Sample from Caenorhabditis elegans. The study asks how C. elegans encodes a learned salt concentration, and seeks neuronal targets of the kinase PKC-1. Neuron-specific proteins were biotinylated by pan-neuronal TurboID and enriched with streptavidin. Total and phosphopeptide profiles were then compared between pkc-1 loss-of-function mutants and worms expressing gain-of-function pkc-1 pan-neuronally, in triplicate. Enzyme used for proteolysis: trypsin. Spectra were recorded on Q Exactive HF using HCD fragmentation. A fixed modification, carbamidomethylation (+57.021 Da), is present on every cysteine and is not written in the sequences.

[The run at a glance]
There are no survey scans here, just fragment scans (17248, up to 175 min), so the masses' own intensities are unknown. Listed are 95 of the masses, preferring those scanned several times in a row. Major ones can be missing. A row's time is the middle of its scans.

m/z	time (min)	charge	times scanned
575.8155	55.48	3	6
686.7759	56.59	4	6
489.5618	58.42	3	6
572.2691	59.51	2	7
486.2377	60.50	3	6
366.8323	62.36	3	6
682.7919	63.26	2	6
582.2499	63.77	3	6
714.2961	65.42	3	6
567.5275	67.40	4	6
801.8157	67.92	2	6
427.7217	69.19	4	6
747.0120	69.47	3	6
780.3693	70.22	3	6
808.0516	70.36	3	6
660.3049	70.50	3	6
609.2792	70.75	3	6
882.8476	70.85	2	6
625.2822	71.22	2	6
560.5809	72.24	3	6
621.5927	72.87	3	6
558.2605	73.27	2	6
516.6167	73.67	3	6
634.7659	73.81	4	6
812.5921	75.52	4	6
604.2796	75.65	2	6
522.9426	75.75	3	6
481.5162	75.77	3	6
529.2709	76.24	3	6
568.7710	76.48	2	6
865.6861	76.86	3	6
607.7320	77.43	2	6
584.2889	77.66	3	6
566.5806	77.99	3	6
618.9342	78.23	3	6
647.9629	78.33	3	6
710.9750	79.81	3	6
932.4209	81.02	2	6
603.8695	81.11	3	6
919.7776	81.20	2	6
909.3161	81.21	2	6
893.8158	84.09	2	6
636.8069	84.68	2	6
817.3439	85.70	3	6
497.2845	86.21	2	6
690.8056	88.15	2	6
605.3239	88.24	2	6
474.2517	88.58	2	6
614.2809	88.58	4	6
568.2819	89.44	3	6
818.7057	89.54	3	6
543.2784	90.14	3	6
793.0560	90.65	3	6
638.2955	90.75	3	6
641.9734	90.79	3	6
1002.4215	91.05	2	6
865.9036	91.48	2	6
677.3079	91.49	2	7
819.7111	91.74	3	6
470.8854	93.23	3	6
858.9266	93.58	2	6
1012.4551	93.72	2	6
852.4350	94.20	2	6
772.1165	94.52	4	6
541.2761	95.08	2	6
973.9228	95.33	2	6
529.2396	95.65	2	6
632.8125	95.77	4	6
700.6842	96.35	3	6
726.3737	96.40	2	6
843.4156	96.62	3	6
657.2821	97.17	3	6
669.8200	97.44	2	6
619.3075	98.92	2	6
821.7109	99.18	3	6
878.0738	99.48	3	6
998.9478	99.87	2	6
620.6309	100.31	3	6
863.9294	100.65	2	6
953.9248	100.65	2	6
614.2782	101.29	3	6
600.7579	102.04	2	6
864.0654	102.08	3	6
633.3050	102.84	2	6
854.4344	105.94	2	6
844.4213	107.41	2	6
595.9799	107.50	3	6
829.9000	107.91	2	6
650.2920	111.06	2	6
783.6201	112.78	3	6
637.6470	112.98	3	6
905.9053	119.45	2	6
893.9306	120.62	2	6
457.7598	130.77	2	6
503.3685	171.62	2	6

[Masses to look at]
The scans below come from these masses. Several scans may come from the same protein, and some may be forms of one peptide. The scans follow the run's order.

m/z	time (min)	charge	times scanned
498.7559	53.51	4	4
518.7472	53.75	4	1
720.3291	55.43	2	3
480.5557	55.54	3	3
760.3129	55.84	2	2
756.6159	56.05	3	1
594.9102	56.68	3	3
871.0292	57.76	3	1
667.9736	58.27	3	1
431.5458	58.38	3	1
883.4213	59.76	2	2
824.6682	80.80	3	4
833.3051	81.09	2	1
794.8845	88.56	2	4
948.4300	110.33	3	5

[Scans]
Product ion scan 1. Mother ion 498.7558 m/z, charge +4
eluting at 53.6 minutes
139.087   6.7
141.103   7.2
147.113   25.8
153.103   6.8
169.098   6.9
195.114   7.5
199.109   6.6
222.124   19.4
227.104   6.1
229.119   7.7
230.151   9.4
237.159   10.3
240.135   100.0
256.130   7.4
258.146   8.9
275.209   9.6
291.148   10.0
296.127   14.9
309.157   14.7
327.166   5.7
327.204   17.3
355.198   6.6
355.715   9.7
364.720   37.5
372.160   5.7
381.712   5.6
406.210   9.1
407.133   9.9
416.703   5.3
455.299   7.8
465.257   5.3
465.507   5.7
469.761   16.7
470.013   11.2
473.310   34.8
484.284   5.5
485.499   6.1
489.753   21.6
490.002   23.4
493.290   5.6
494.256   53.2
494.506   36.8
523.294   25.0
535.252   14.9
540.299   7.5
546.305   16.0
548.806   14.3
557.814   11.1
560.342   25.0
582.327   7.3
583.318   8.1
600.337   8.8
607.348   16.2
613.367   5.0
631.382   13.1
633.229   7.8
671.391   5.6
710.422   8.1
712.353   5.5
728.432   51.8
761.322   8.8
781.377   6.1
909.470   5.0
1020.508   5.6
Assignments:
147.11,y1
275.21,y2
473.31,y4
237.16,y4++
560.34,y5
258.15,b2
355.20,b3
455.30,y4-H2O
240.14,b2-H2O
169.10,b3-H2O++
712.35,b7-NH3
230.15,a2
327.20,a3
494.26,precursor-H2O++++
494.51,precursor-NH3++++
600.34,internal PSTSVK
Leading candidate: KEPSTSVKPVS[Phospho]DPSPTKK - 60% or KEPSTSVKPVSDPS[Phospho]PTKK - 15% or KEPSTS[Phospho]VKPVSDPSPTKK - 5% or KEPS[Phospho]TSVKPVSDPSPTKK - 5%
The doubt is over which residue is modified.
Protein: Titin-like (CELE_F35A5.1, Q20007)

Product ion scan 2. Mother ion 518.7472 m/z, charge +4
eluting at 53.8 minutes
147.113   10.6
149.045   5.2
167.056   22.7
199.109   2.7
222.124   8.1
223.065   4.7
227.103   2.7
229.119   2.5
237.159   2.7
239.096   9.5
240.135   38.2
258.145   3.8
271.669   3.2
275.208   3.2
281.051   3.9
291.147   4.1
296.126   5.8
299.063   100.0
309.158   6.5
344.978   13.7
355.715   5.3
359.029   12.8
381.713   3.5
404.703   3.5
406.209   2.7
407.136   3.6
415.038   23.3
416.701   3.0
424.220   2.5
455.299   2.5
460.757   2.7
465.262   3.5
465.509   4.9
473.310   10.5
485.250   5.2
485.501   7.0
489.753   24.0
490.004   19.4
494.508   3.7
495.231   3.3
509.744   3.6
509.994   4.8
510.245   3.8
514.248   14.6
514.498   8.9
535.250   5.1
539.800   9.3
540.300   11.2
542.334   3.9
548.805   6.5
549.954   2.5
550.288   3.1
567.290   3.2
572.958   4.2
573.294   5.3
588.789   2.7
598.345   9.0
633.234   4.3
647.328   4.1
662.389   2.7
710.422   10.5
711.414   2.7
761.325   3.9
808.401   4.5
Assignments:
147.11,y1
275.21,y2
473.31,y4
237.16,y4++
258.15,b2
567.29,b10++
455.30,y4-H2O
542.33,y5-H3PO4
271.67,y5-H3PO4++
240.14,b2-H2O
424.22,b4-H2O
514.25,precursor-H2O++++
514.50,precursor-NH3++++
Leading candidate: KEPSTS[Phospho]VKPVSDPS[Phospho]PTKK - 25% or KEPSTSVKPVS[Phospho]DPS[Phospho]PTKK - 25% or KEPS[Phospho]TSVKPVSDPS[Phospho]PTKK - 25% or KEPST[Phospho]SVKPVSDPS[Phospho]PTKK - 15%
The doubt is over which residue is modified.
Protein: Titin-like (CELE_F35A5.1, Q20007)

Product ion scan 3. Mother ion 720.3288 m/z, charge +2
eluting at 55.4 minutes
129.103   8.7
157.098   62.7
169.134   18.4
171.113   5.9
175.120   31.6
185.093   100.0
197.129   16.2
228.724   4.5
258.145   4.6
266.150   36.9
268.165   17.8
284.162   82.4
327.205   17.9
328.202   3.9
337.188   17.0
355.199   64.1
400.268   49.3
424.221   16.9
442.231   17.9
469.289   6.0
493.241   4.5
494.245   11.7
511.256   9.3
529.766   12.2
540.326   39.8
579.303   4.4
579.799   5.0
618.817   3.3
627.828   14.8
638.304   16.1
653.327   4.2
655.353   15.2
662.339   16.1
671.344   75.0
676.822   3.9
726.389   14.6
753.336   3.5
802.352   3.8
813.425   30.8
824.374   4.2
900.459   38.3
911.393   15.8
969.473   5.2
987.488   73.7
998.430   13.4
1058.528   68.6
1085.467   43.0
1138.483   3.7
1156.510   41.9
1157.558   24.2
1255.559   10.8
Assignments:
175.12,y1
400.27,y3
638.30,y5
753.34,y6
824.37,y7
911.39,y8
998.43,y9
1085.47,y10
1156.51,y11
1255.56,y12
676.82,y13++
185.09,b2
284.16,b3
355.20,b4
442.23,b5
802.35,b9
469.29,y4-H3PO4
540.33,y5-H3PO4
655.35,y6-H3PO4
726.39,y7-H3PO4
813.43,y8-H3PO4
900.46,y9-H3PO4
987.49,y10-H3PO4
494.25,y10-H3PO4++
1058.53,y11-H3PO4
1138.48,y11-H2O
529.77,y11-H3PO4++
579.30,y12-H3PO4++
627.83,y13-H3PO4++
266.15,b3-H2O
337.19,b4-H2O
424.22,b5-H2O
511.26,b6-H2O
157.10,a2
327.21,a4
671.34,precursor-H3PO4++
169.13,internal PV-CO
171.11,internal VA
197.13,internal PV
258.15,internal VAS
268.17,internal PVA
Leading candidate: SPVASSSADAS[Phospho]PKR - 99%
Protein: HMG (hmg-11, G5EEL9)

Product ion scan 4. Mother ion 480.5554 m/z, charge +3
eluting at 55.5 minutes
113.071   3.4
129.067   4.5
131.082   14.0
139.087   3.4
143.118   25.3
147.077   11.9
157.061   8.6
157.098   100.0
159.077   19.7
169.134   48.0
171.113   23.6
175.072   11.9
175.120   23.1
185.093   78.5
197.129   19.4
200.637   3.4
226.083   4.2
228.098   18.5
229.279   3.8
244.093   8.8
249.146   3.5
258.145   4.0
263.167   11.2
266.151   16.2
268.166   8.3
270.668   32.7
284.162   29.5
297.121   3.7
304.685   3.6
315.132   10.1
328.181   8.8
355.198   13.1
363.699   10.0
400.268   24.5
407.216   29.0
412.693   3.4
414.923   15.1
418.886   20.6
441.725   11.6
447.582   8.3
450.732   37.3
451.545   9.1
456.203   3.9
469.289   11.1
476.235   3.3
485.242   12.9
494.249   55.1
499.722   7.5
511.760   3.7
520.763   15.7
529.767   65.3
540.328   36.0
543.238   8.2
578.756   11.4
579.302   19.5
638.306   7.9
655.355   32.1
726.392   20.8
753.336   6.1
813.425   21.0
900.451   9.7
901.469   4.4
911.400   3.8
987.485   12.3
Same neutral mass as scan 3, at another charge and at about the same time. Recurring here: that scan's b2, b3, b4, y1, y3, y5, y6 and y8.
Assignments:
175.12,y1
400.27,y3
200.64,y3++
638.31,y5
753.34,y6
412.69,y7++
911.40,y8
456.20,y8++
499.72,y9++
543.24,y10++
578.76,y11++
451.55,y13+++
185.09,b2
284.16,b3
355.20,b4
469.29,y4-H3PO4
540.33,y5-H3PO4
270.67,y5-H3PO4++
655.36,y6-H3PO4
328.18,y6-H3PO4++
726.39,y7-H3PO4
363.70,y7-H3PO4++
813.43,y8-H3PO4
407.22,y8-H3PO4++
900.45,y9-H3PO4
450.73,y9-H3PO4++
987.49,y10-H3PO4
494.25,y10-H3PO4++
529.77,y11-H3PO4++
579.30,y12-H3PO4++
266.15,b3-H2O
157.10,a2
131.08,internal AS-CO
143.12,internal VA-CO
147.08,internal SS-CO
157.06,internal SS-H2O
159.08,internal AS
169.13,internal PV-CO
171.11,internal VA
175.07,internal SS
197.13,internal PV
258.15,internal VAS
268.17,internal PVA
Leading candidate: SPVASSSADAS[Phospho]PKR - 99%
Protein: HMG (hmg-11, G5EEL9)

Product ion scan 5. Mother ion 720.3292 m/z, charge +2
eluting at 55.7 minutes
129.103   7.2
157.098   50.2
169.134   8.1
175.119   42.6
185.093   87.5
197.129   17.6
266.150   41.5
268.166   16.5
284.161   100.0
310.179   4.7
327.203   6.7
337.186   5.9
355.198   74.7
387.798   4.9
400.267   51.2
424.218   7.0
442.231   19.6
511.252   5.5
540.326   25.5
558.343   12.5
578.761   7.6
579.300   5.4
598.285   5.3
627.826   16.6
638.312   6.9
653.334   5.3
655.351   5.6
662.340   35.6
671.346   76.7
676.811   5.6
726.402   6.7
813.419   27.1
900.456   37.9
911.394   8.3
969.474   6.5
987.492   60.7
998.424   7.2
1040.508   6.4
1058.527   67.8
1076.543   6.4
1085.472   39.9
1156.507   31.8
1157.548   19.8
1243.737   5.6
Same neutral mass as scan 4, in a different charge state and at about the same time. Recurring here: scan 4's b2, b3, b4, y1, y3, y5, y8 and y11++.
Assignments:
175.12,y1
400.27,y3
638.31,y5
911.39,y8
998.42,y9
1085.47,y10
1156.51,y11
578.76,y11++
676.81,y13++
185.09,b2
284.16,b3
355.20,b4
442.23,b5
540.33,y5-H3PO4
655.35,y6-H3PO4
726.40,y7-H3PO4
813.42,y8-H3PO4
900.46,y9-H3PO4
987.49,y10-H3PO4
1058.53,y11-H3PO4
579.30,y12-H3PO4++
627.83,y13-H3PO4++
266.15,b3-H2O
337.19,b4-H2O
424.22,b5-H2O
511.25,b6-H2O
598.29,b7-H2O
157.10,a2
327.20,a4
671.35,precursor-H3PO4++
169.13,internal PV-CO
197.13,internal PV
268.17,internal PVA
Leading candidate: SPVASSSADAS[Phospho]PKR - 98%
Protein: HMG (hmg-11, G5EEL9)

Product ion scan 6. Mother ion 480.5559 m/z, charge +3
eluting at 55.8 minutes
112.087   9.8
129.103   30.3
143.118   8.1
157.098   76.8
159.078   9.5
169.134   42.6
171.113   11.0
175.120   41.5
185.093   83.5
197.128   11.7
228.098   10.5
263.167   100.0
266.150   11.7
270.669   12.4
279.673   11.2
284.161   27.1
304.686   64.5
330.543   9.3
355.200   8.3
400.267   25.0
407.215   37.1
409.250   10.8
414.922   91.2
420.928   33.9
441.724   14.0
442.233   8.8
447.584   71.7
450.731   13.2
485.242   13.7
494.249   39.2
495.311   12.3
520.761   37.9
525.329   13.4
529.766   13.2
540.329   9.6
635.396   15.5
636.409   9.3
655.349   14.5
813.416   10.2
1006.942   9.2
Same precursor as scan 4 and at about the same time. Recurring here: that scan's b2, b3, b4, y1 and y3.
Assignments:
175.12,y1
400.27,y3
185.09,b2
284.16,b3
355.20,b4
442.23,b5
540.33,y5-H3PO4
270.67,y5-H3PO4++
655.35,y6-H3PO4
813.42,y8-H3PO4
407.22,y8-H3PO4++
450.73,y9-H3PO4++
494.25,y10-H3PO4++
529.77,y11-H3PO4++
266.15,b3-H2O
157.10,a2
112.09,R-NH3 immonium
Leading candidate: SPVASSSADAS[Phospho]PKR - 99%
Protein: HMG (hmg-11, G5EEL9)

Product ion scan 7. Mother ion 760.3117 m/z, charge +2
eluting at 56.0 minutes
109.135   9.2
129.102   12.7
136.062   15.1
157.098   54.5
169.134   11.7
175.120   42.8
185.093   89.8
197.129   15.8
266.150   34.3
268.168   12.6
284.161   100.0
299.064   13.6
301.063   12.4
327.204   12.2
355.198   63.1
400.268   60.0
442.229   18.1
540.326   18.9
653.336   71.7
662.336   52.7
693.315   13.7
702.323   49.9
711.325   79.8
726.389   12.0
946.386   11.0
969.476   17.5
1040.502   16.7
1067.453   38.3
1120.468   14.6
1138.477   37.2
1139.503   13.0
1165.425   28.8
Compared with scan 6, the neutral mass is about 79.96 Da heavier. Shared peaks include scan 6's b2, b3, b4, b5, y1 and y3.
Assignments:
175.12,y1
400.27,y3
1165.43,y10
185.09,b2
284.16,b3
355.20,b4
442.23,b5
540.33,y5-H3PO4
726.39,y7-H3PO4
1067.45,y10-H3PO4
266.15,b3-H2O
157.10,a2
327.20,a4
711.33,precursor-H3PO4++
169.13,internal PV-CO
197.13,internal PV
268.17,internal PVA
Leading candidate: SPVASSS[Phospho]ADAS[Phospho]PKR - 70% or SPVASS[Phospho]SADAS[Phospho]PKR - 25%
The doubt is over which residue is modified.
Protein: HMG (hmg-11, G5EEL9)

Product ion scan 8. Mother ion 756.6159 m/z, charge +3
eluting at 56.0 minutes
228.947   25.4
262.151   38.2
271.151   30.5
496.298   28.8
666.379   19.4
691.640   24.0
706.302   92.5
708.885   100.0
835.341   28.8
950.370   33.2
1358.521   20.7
Assignments:
262.15,y2
706.30,y6
835.34,y7
950.37,y8
271.15,b2
496.30,b4
Leading candidate: NRPKS[Phospho]TS[Phospho]EEEDEGEEESR - 45% or NRPKST[Phospho]S[Phospho]EEEDEGEEESR - 25% or NRPKS[Phospho]T[Phospho]SEEEDEGEEESR - 20%
The doubt is over which residue is modified.
Protein: Resistance to inhibitors of cholinesterase protein 3 (ric-3, Q22472)

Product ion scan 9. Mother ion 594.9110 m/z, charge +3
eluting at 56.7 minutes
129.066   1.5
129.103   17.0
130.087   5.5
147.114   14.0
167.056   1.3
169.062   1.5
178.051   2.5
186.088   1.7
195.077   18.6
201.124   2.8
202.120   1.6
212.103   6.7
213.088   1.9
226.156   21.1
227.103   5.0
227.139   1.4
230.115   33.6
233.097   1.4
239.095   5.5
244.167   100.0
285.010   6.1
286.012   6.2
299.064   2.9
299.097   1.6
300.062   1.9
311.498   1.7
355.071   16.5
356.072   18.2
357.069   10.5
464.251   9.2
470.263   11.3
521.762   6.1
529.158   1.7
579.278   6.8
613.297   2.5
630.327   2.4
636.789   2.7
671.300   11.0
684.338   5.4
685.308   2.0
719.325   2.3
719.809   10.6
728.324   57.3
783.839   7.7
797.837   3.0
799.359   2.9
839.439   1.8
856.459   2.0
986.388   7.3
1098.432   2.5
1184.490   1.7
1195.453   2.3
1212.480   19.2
Assignments:
147.11,y1
244.17,y2
470.26,y4
856.46,y7
464.25,y8++
521.76,y9++
579.28,y10++
636.79,y11++
230.12,b2
129.10,y1-H2O
130.09,y1-NH3
226.16,y2-H2O
227.14,y2-NH3
671.30,y12-H3PO4++
728.32,y13-H3PO4++
212.10,b2-H2O
213.09,b2-NH3
202.12,a2
227.10,internal EP
Leading candidate: TQNS[Phospho]DDDATREPEPK - 99%
Protein: Proteasomal ubiquitin receptor ADRM1 homolog (rpn-13, Q09289)

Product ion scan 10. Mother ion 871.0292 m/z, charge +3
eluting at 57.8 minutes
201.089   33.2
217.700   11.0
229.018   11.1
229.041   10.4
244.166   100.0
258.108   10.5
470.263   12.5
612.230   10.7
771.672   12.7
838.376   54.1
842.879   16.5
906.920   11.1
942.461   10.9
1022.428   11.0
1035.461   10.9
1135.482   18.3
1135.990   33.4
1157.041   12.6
Assignments:
244.17,y2
470.26,y4
201.09,b2
258.11,b3
842.88,y15-H3PO4++
906.92,y16-H3PO4++
1035.46,y19-H3PO4++
612.23,b7-H2O
1022.43,b20-H3PO4++
1135.48,b22-H3PO4++
838.38,precursor-H3PO4+++
1135.99,b22-H3PO4++ M+1
Leading candidate: AEGGEDAAKTQNS[Phospho]DDDATREPEPK - 35% or AEGGEDAAKT[Phospho]QNSDDDATREPEPK - 30% or AEGGEDAAKTQNSDDDAT[Phospho]REPEPK - 25%
The doubt is over which residue is modified.
Protein: Proteasomal ubiquitin receptor ADRM1 homolog (rpn-13, Q09289)

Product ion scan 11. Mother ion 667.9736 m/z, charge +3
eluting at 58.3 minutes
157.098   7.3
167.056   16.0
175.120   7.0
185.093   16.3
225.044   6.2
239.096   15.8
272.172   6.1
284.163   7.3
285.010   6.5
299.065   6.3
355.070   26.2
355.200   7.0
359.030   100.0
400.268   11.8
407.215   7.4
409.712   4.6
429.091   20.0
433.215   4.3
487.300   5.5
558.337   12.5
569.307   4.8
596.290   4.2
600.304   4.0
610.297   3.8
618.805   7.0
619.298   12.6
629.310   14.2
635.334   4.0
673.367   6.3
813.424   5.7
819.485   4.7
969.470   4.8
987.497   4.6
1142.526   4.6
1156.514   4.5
Relative to scan 6, this peptide measures about 562.25 Da heavier. Recurring here: that scan's b2, b3, b4, y1 and y3.
Assignments:
175.12,y1
400.27,y3
487.30,y4
558.34,y5
673.37,y6
1156.51,y11
185.09,b2
284.16,b3
355.20,b4
813.42,y8-H3PO4
407.22,y8-H3PO4++
987.50,y10-H3PO4
819.49,b9-H3PO4
157.10,a2
Leading candidate: SPVAKS[Phospho]PVASSS[Phospho]ADASPKR - 85% or SPVAKS[Phospho]PVASS[Phospho]SADASPKR - 10%
The doubt is over which residue is modified.
Protein: HMG (hmg-11, G5EEL9)

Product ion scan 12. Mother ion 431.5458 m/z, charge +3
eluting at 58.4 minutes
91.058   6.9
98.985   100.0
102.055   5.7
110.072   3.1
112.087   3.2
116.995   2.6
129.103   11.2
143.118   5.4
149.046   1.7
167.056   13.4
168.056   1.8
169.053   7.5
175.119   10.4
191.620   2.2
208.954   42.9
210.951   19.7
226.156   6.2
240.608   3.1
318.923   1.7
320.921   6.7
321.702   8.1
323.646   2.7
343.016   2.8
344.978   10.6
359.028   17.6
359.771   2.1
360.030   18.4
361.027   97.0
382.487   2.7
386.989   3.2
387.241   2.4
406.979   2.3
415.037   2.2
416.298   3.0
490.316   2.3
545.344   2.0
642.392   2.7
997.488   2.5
Assignments:
175.12,y1
416.30,y3
545.34,y4
642.39,y5
321.70,y5++
226.16,b2
102.06,E immonium
112.09,R-NH3 immonium
Leading candidate: KPS[Phospho]EEPELKR - 90%
Protein: FHA domain-containing protein (mcrs-1, G5ED60)

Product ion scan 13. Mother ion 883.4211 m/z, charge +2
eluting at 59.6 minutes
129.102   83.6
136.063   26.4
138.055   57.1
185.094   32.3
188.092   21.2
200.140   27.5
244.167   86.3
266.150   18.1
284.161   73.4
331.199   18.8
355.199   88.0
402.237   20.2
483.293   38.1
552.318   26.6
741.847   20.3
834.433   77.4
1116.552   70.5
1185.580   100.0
Relative to scan 11, this peptide measures about 236.07 Da lighter. Recurring here: scan 11's b2, b3 and b4.
Assignments:
244.17,y2
331.20,y3
402.24,y4
1116.55,y12
741.85,y15++
185.09,b2
284.16,b3
355.20,b4
483.29,b5
129.10,y1-H2O
1185.58,y13-H3PO4
266.15,b3-H2O
552.32,b6-H3PO4
834.43,precursor-H3PO4++
200.14,internal AK
Leading candidate: SPVAKS[Phospho]PVASSSADASPK - 90%
Protein: HMG (hmg-11, G5EEL9)

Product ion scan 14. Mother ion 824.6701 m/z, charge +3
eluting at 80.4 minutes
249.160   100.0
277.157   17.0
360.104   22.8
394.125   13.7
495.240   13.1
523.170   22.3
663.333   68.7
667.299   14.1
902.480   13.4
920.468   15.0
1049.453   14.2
Assignments:
495.24,y5
663.33,y7
920.47,y9
277.16,b2
667.30,y14-H3PO4++
1049.45,y20-H3PO4++
249.16,a2
360.10,internal DDE
394.13,internal YDD
523.17,internal YDDE
Leading candidate: IYDDEYLEGGS[Phospho]DDEKPASSSSK - 60%
Protein: RNA helicase (C46F11.4, Q93382), if the peptide is right

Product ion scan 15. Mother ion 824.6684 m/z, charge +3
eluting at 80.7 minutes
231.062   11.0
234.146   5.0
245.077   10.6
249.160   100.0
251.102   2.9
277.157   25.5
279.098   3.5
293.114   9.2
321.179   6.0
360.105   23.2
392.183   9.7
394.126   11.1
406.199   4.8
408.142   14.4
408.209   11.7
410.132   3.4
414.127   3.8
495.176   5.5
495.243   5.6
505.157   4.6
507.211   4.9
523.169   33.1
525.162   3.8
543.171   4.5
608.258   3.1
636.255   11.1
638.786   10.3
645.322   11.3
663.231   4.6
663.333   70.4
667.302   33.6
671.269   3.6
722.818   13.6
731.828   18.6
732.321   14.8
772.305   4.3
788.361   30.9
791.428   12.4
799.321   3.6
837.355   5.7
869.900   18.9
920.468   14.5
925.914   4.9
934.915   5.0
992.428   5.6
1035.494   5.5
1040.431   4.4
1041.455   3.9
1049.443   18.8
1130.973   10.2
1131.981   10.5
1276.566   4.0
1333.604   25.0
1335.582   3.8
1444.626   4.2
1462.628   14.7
Assignments:
234.15,y2
321.18,y3
408.21,y4
495.24,y5
663.33,y7
791.43,y8
920.47,y9
1035.49,y10
837.36,y16++
277.16,b2
392.18,b3
507.21,b4
636.26,b5
799.32,b6
1041.46,b8
645.32,y7-H2O
1276.57,y13-H3PO4
638.79,y13-H3PO4++
1333.60,y14-H3PO4
667.30,y14-H3PO4++
1462.63,y15-H3PO4
731.83,y15-H3PO4++
772.31,y15-NH3++
788.36,y16-H3PO4++
869.90,y17-H3PO4++
1049.44,y20-H3PO4++
1130.97,y21-H3PO4++
249.16,a2
608.26,a5
231.06,internal DD
245.08,internal DE
251.10,internal YD-CO
279.10,internal YD
293.11,internal EY
360.11,internal DDE
394.13,internal YDD
406.20,internal EYL
408.14,internal DEY
523.17,internal YDDE
Leading candidate: IYDDEYLEGGS[Phospho]DDEKPASSSSK - 99%
Protein: RNA helicase (C46F11.4, Q93382)

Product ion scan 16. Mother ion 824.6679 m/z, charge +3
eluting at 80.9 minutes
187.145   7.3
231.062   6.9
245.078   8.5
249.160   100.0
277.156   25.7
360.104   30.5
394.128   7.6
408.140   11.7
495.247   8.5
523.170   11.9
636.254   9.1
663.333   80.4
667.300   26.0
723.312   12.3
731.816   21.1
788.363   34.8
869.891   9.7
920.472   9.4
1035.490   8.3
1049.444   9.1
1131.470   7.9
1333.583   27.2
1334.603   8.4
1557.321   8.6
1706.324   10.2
The same precursor as scan 15 and at about the same time. The peaks in common include scan 15's b2, b5, y5, y7 and y9.
Assignments:
495.25,y5
663.33,y7
920.47,y9
277.16,b2
636.25,b5
1333.58,y14-H3PO4
667.30,y14-H3PO4++
731.82,y15-H3PO4++
788.36,y16-H3PO4++
869.89,y17-H3PO4++
1049.44,y20-H3PO4++
249.16,a2
231.06,internal DD
245.08,internal DE
360.10,internal DDE
394.13,internal YDD
408.14,internal DEY
523.17,internal YDDE
Leading candidate: IYDDEYLEGGS[Phospho]DDEKPASSSSK - 90%
Protein: RNA helicase (C46F11.4, Q93382)

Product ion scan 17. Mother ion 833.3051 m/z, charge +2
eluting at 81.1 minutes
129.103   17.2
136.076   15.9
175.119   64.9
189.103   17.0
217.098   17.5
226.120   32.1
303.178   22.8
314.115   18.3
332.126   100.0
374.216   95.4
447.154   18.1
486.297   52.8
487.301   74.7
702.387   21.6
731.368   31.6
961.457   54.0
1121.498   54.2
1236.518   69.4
Assignments:
175.12,y1
303.18,y2
374.22,y3
487.30,y4
731.37,y6
961.46,y8
1121.50,y9
1236.52,y10
217.10,b2-H3PO4
332.13,b3-H3PO4
447.15,b4-H3PO4
Leading candidate: S[Phospho]FDDCETDEIAQR - 99%
Protein: CRC domain-containing protein (CELE_ZK287.1, Q23460)

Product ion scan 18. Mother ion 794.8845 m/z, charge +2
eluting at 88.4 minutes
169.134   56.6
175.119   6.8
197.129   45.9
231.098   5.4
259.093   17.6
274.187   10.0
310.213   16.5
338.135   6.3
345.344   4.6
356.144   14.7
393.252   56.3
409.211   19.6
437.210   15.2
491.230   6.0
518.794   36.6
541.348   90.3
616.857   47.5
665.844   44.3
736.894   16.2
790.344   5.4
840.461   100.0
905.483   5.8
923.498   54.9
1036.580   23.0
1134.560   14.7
Assignments:
175.12,y1
274.19,y2
541.35,y5
840.46,y8
1134.56,y10
665.84,y12++
259.09,b2
356.14,b3
923.50,y9-H3PO4
1036.58,y10-H3PO4
518.79,y10-H3PO4++
616.86,y12-H3PO4++
338.14,b3-H2O
231.10,a2
169.13,internal PV-CO
197.13,internal PV
310.21,internal PVL
491.23,internal PVLT[Phospho]
Leading candidate: EEPVLT[Phospho]PSDPAVVR - 99%
Protein: Protein kinase C-like 1B (pkc-1, P34885)

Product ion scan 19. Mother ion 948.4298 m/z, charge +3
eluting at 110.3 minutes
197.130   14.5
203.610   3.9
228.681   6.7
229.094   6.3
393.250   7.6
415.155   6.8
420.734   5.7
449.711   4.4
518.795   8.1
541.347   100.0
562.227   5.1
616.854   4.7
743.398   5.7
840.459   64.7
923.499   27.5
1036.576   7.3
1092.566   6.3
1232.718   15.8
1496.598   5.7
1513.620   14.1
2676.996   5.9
Relative to scan 18, this peptide measures about 1254.51 Da heavier. Shared peaks include scan 18's y5 and y8. Shifted by that mass: that scan's b2 to 1513.62 (b13 here).
Assignments:
541.35,y5
840.46,y8
420.73,y8++
415.16,b4
562.23,b5
1513.62,b13
923.50,y9-H3PO4
1036.58,y10-H3PO4
518.80,y10-H3PO4++
616.85,y12-H3PO4++
1496.60,b13-NH3
197.13,internal PV
229.09,internal NN
Leading candidate: DANNFDSDFTKEEPVLT[Phospho]PSDPAVVR - 90%
Protein: Protein kinase C-like 1B (pkc-1, P34885)

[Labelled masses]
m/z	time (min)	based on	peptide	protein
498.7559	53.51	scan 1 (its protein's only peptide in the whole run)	KEPSTSVKPVS[Phospho]DPSPTKK (site uncertain)	Titin-like (Q20007) (rests on one peptide)
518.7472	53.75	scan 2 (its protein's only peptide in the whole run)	KEPSTS[Phospho]VKPVSDPS[Phospho]PTKK (site uncertain)	Titin-like (Q20007) (rests on one peptide)
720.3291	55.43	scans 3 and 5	SPVASSSADAS[Phospho]PKR	hmg-11
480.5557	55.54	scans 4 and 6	SPVASSSADAS[Phospho]PKR	hmg-11
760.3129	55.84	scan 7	SPVASSS[Phospho]ADAS[Phospho]PKR (site uncertain)	hmg-11
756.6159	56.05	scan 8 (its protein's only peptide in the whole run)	NRPKS[Phospho]TS[Phospho]EEEDEGEEESR (site uncertain)	ric-3 (rests on one peptide)
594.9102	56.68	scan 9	TQNS[Phospho]DDDATREPEPK	rpn-13
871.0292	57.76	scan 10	AEGGEDAAKTQNS[Phospho]DDDATREPEPK (site uncertain)	rpn-13
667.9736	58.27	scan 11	SPVAKS[Phospho]PVASSS[Phospho]ADASPKR (site uncertain)	hmg-11
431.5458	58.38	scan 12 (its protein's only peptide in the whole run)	KPS[Phospho]EEPELKR	mcrs-1 (rests on one peptide)
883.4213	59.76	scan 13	SPVAKS[Phospho]PVASSSADASPK	hmg-11
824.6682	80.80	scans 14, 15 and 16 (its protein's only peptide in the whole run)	IYDDEYLEGGS[Phospho]DDEKPASSSSK	C46F11.4 (rests on one peptide)
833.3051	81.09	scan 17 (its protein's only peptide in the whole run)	S[Phospho]FDDCETDEIAQR	CRC domain-containing protein (Q23460) (rests on one peptide)
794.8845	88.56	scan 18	EEPVLT[Phospho]PSDPAVVR	pkc-1
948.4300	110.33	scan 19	DANNFDSDFTKEEPVLT[Phospho]PSDPAVVR	pkc-1

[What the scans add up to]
- Scans 3, 4, 5, 6, 7, 11 and 13: 3 peptides of HMG (hmg-11, G5EEL9). These scans cover residues 76-94 of its 137 residues.
- Scans 9 and 10: 2 peptides of Proteasomal ubiquitin receptor ADRM1 homolog (rpn-13, Q09289). These scans cover residues 339-362 of its 374 residues.
- Scans 18 and 19: 2 peptides of Protein kinase C-like 1B (pkc-1, P34885). These scans cover residues 664-688 of its 707 residues.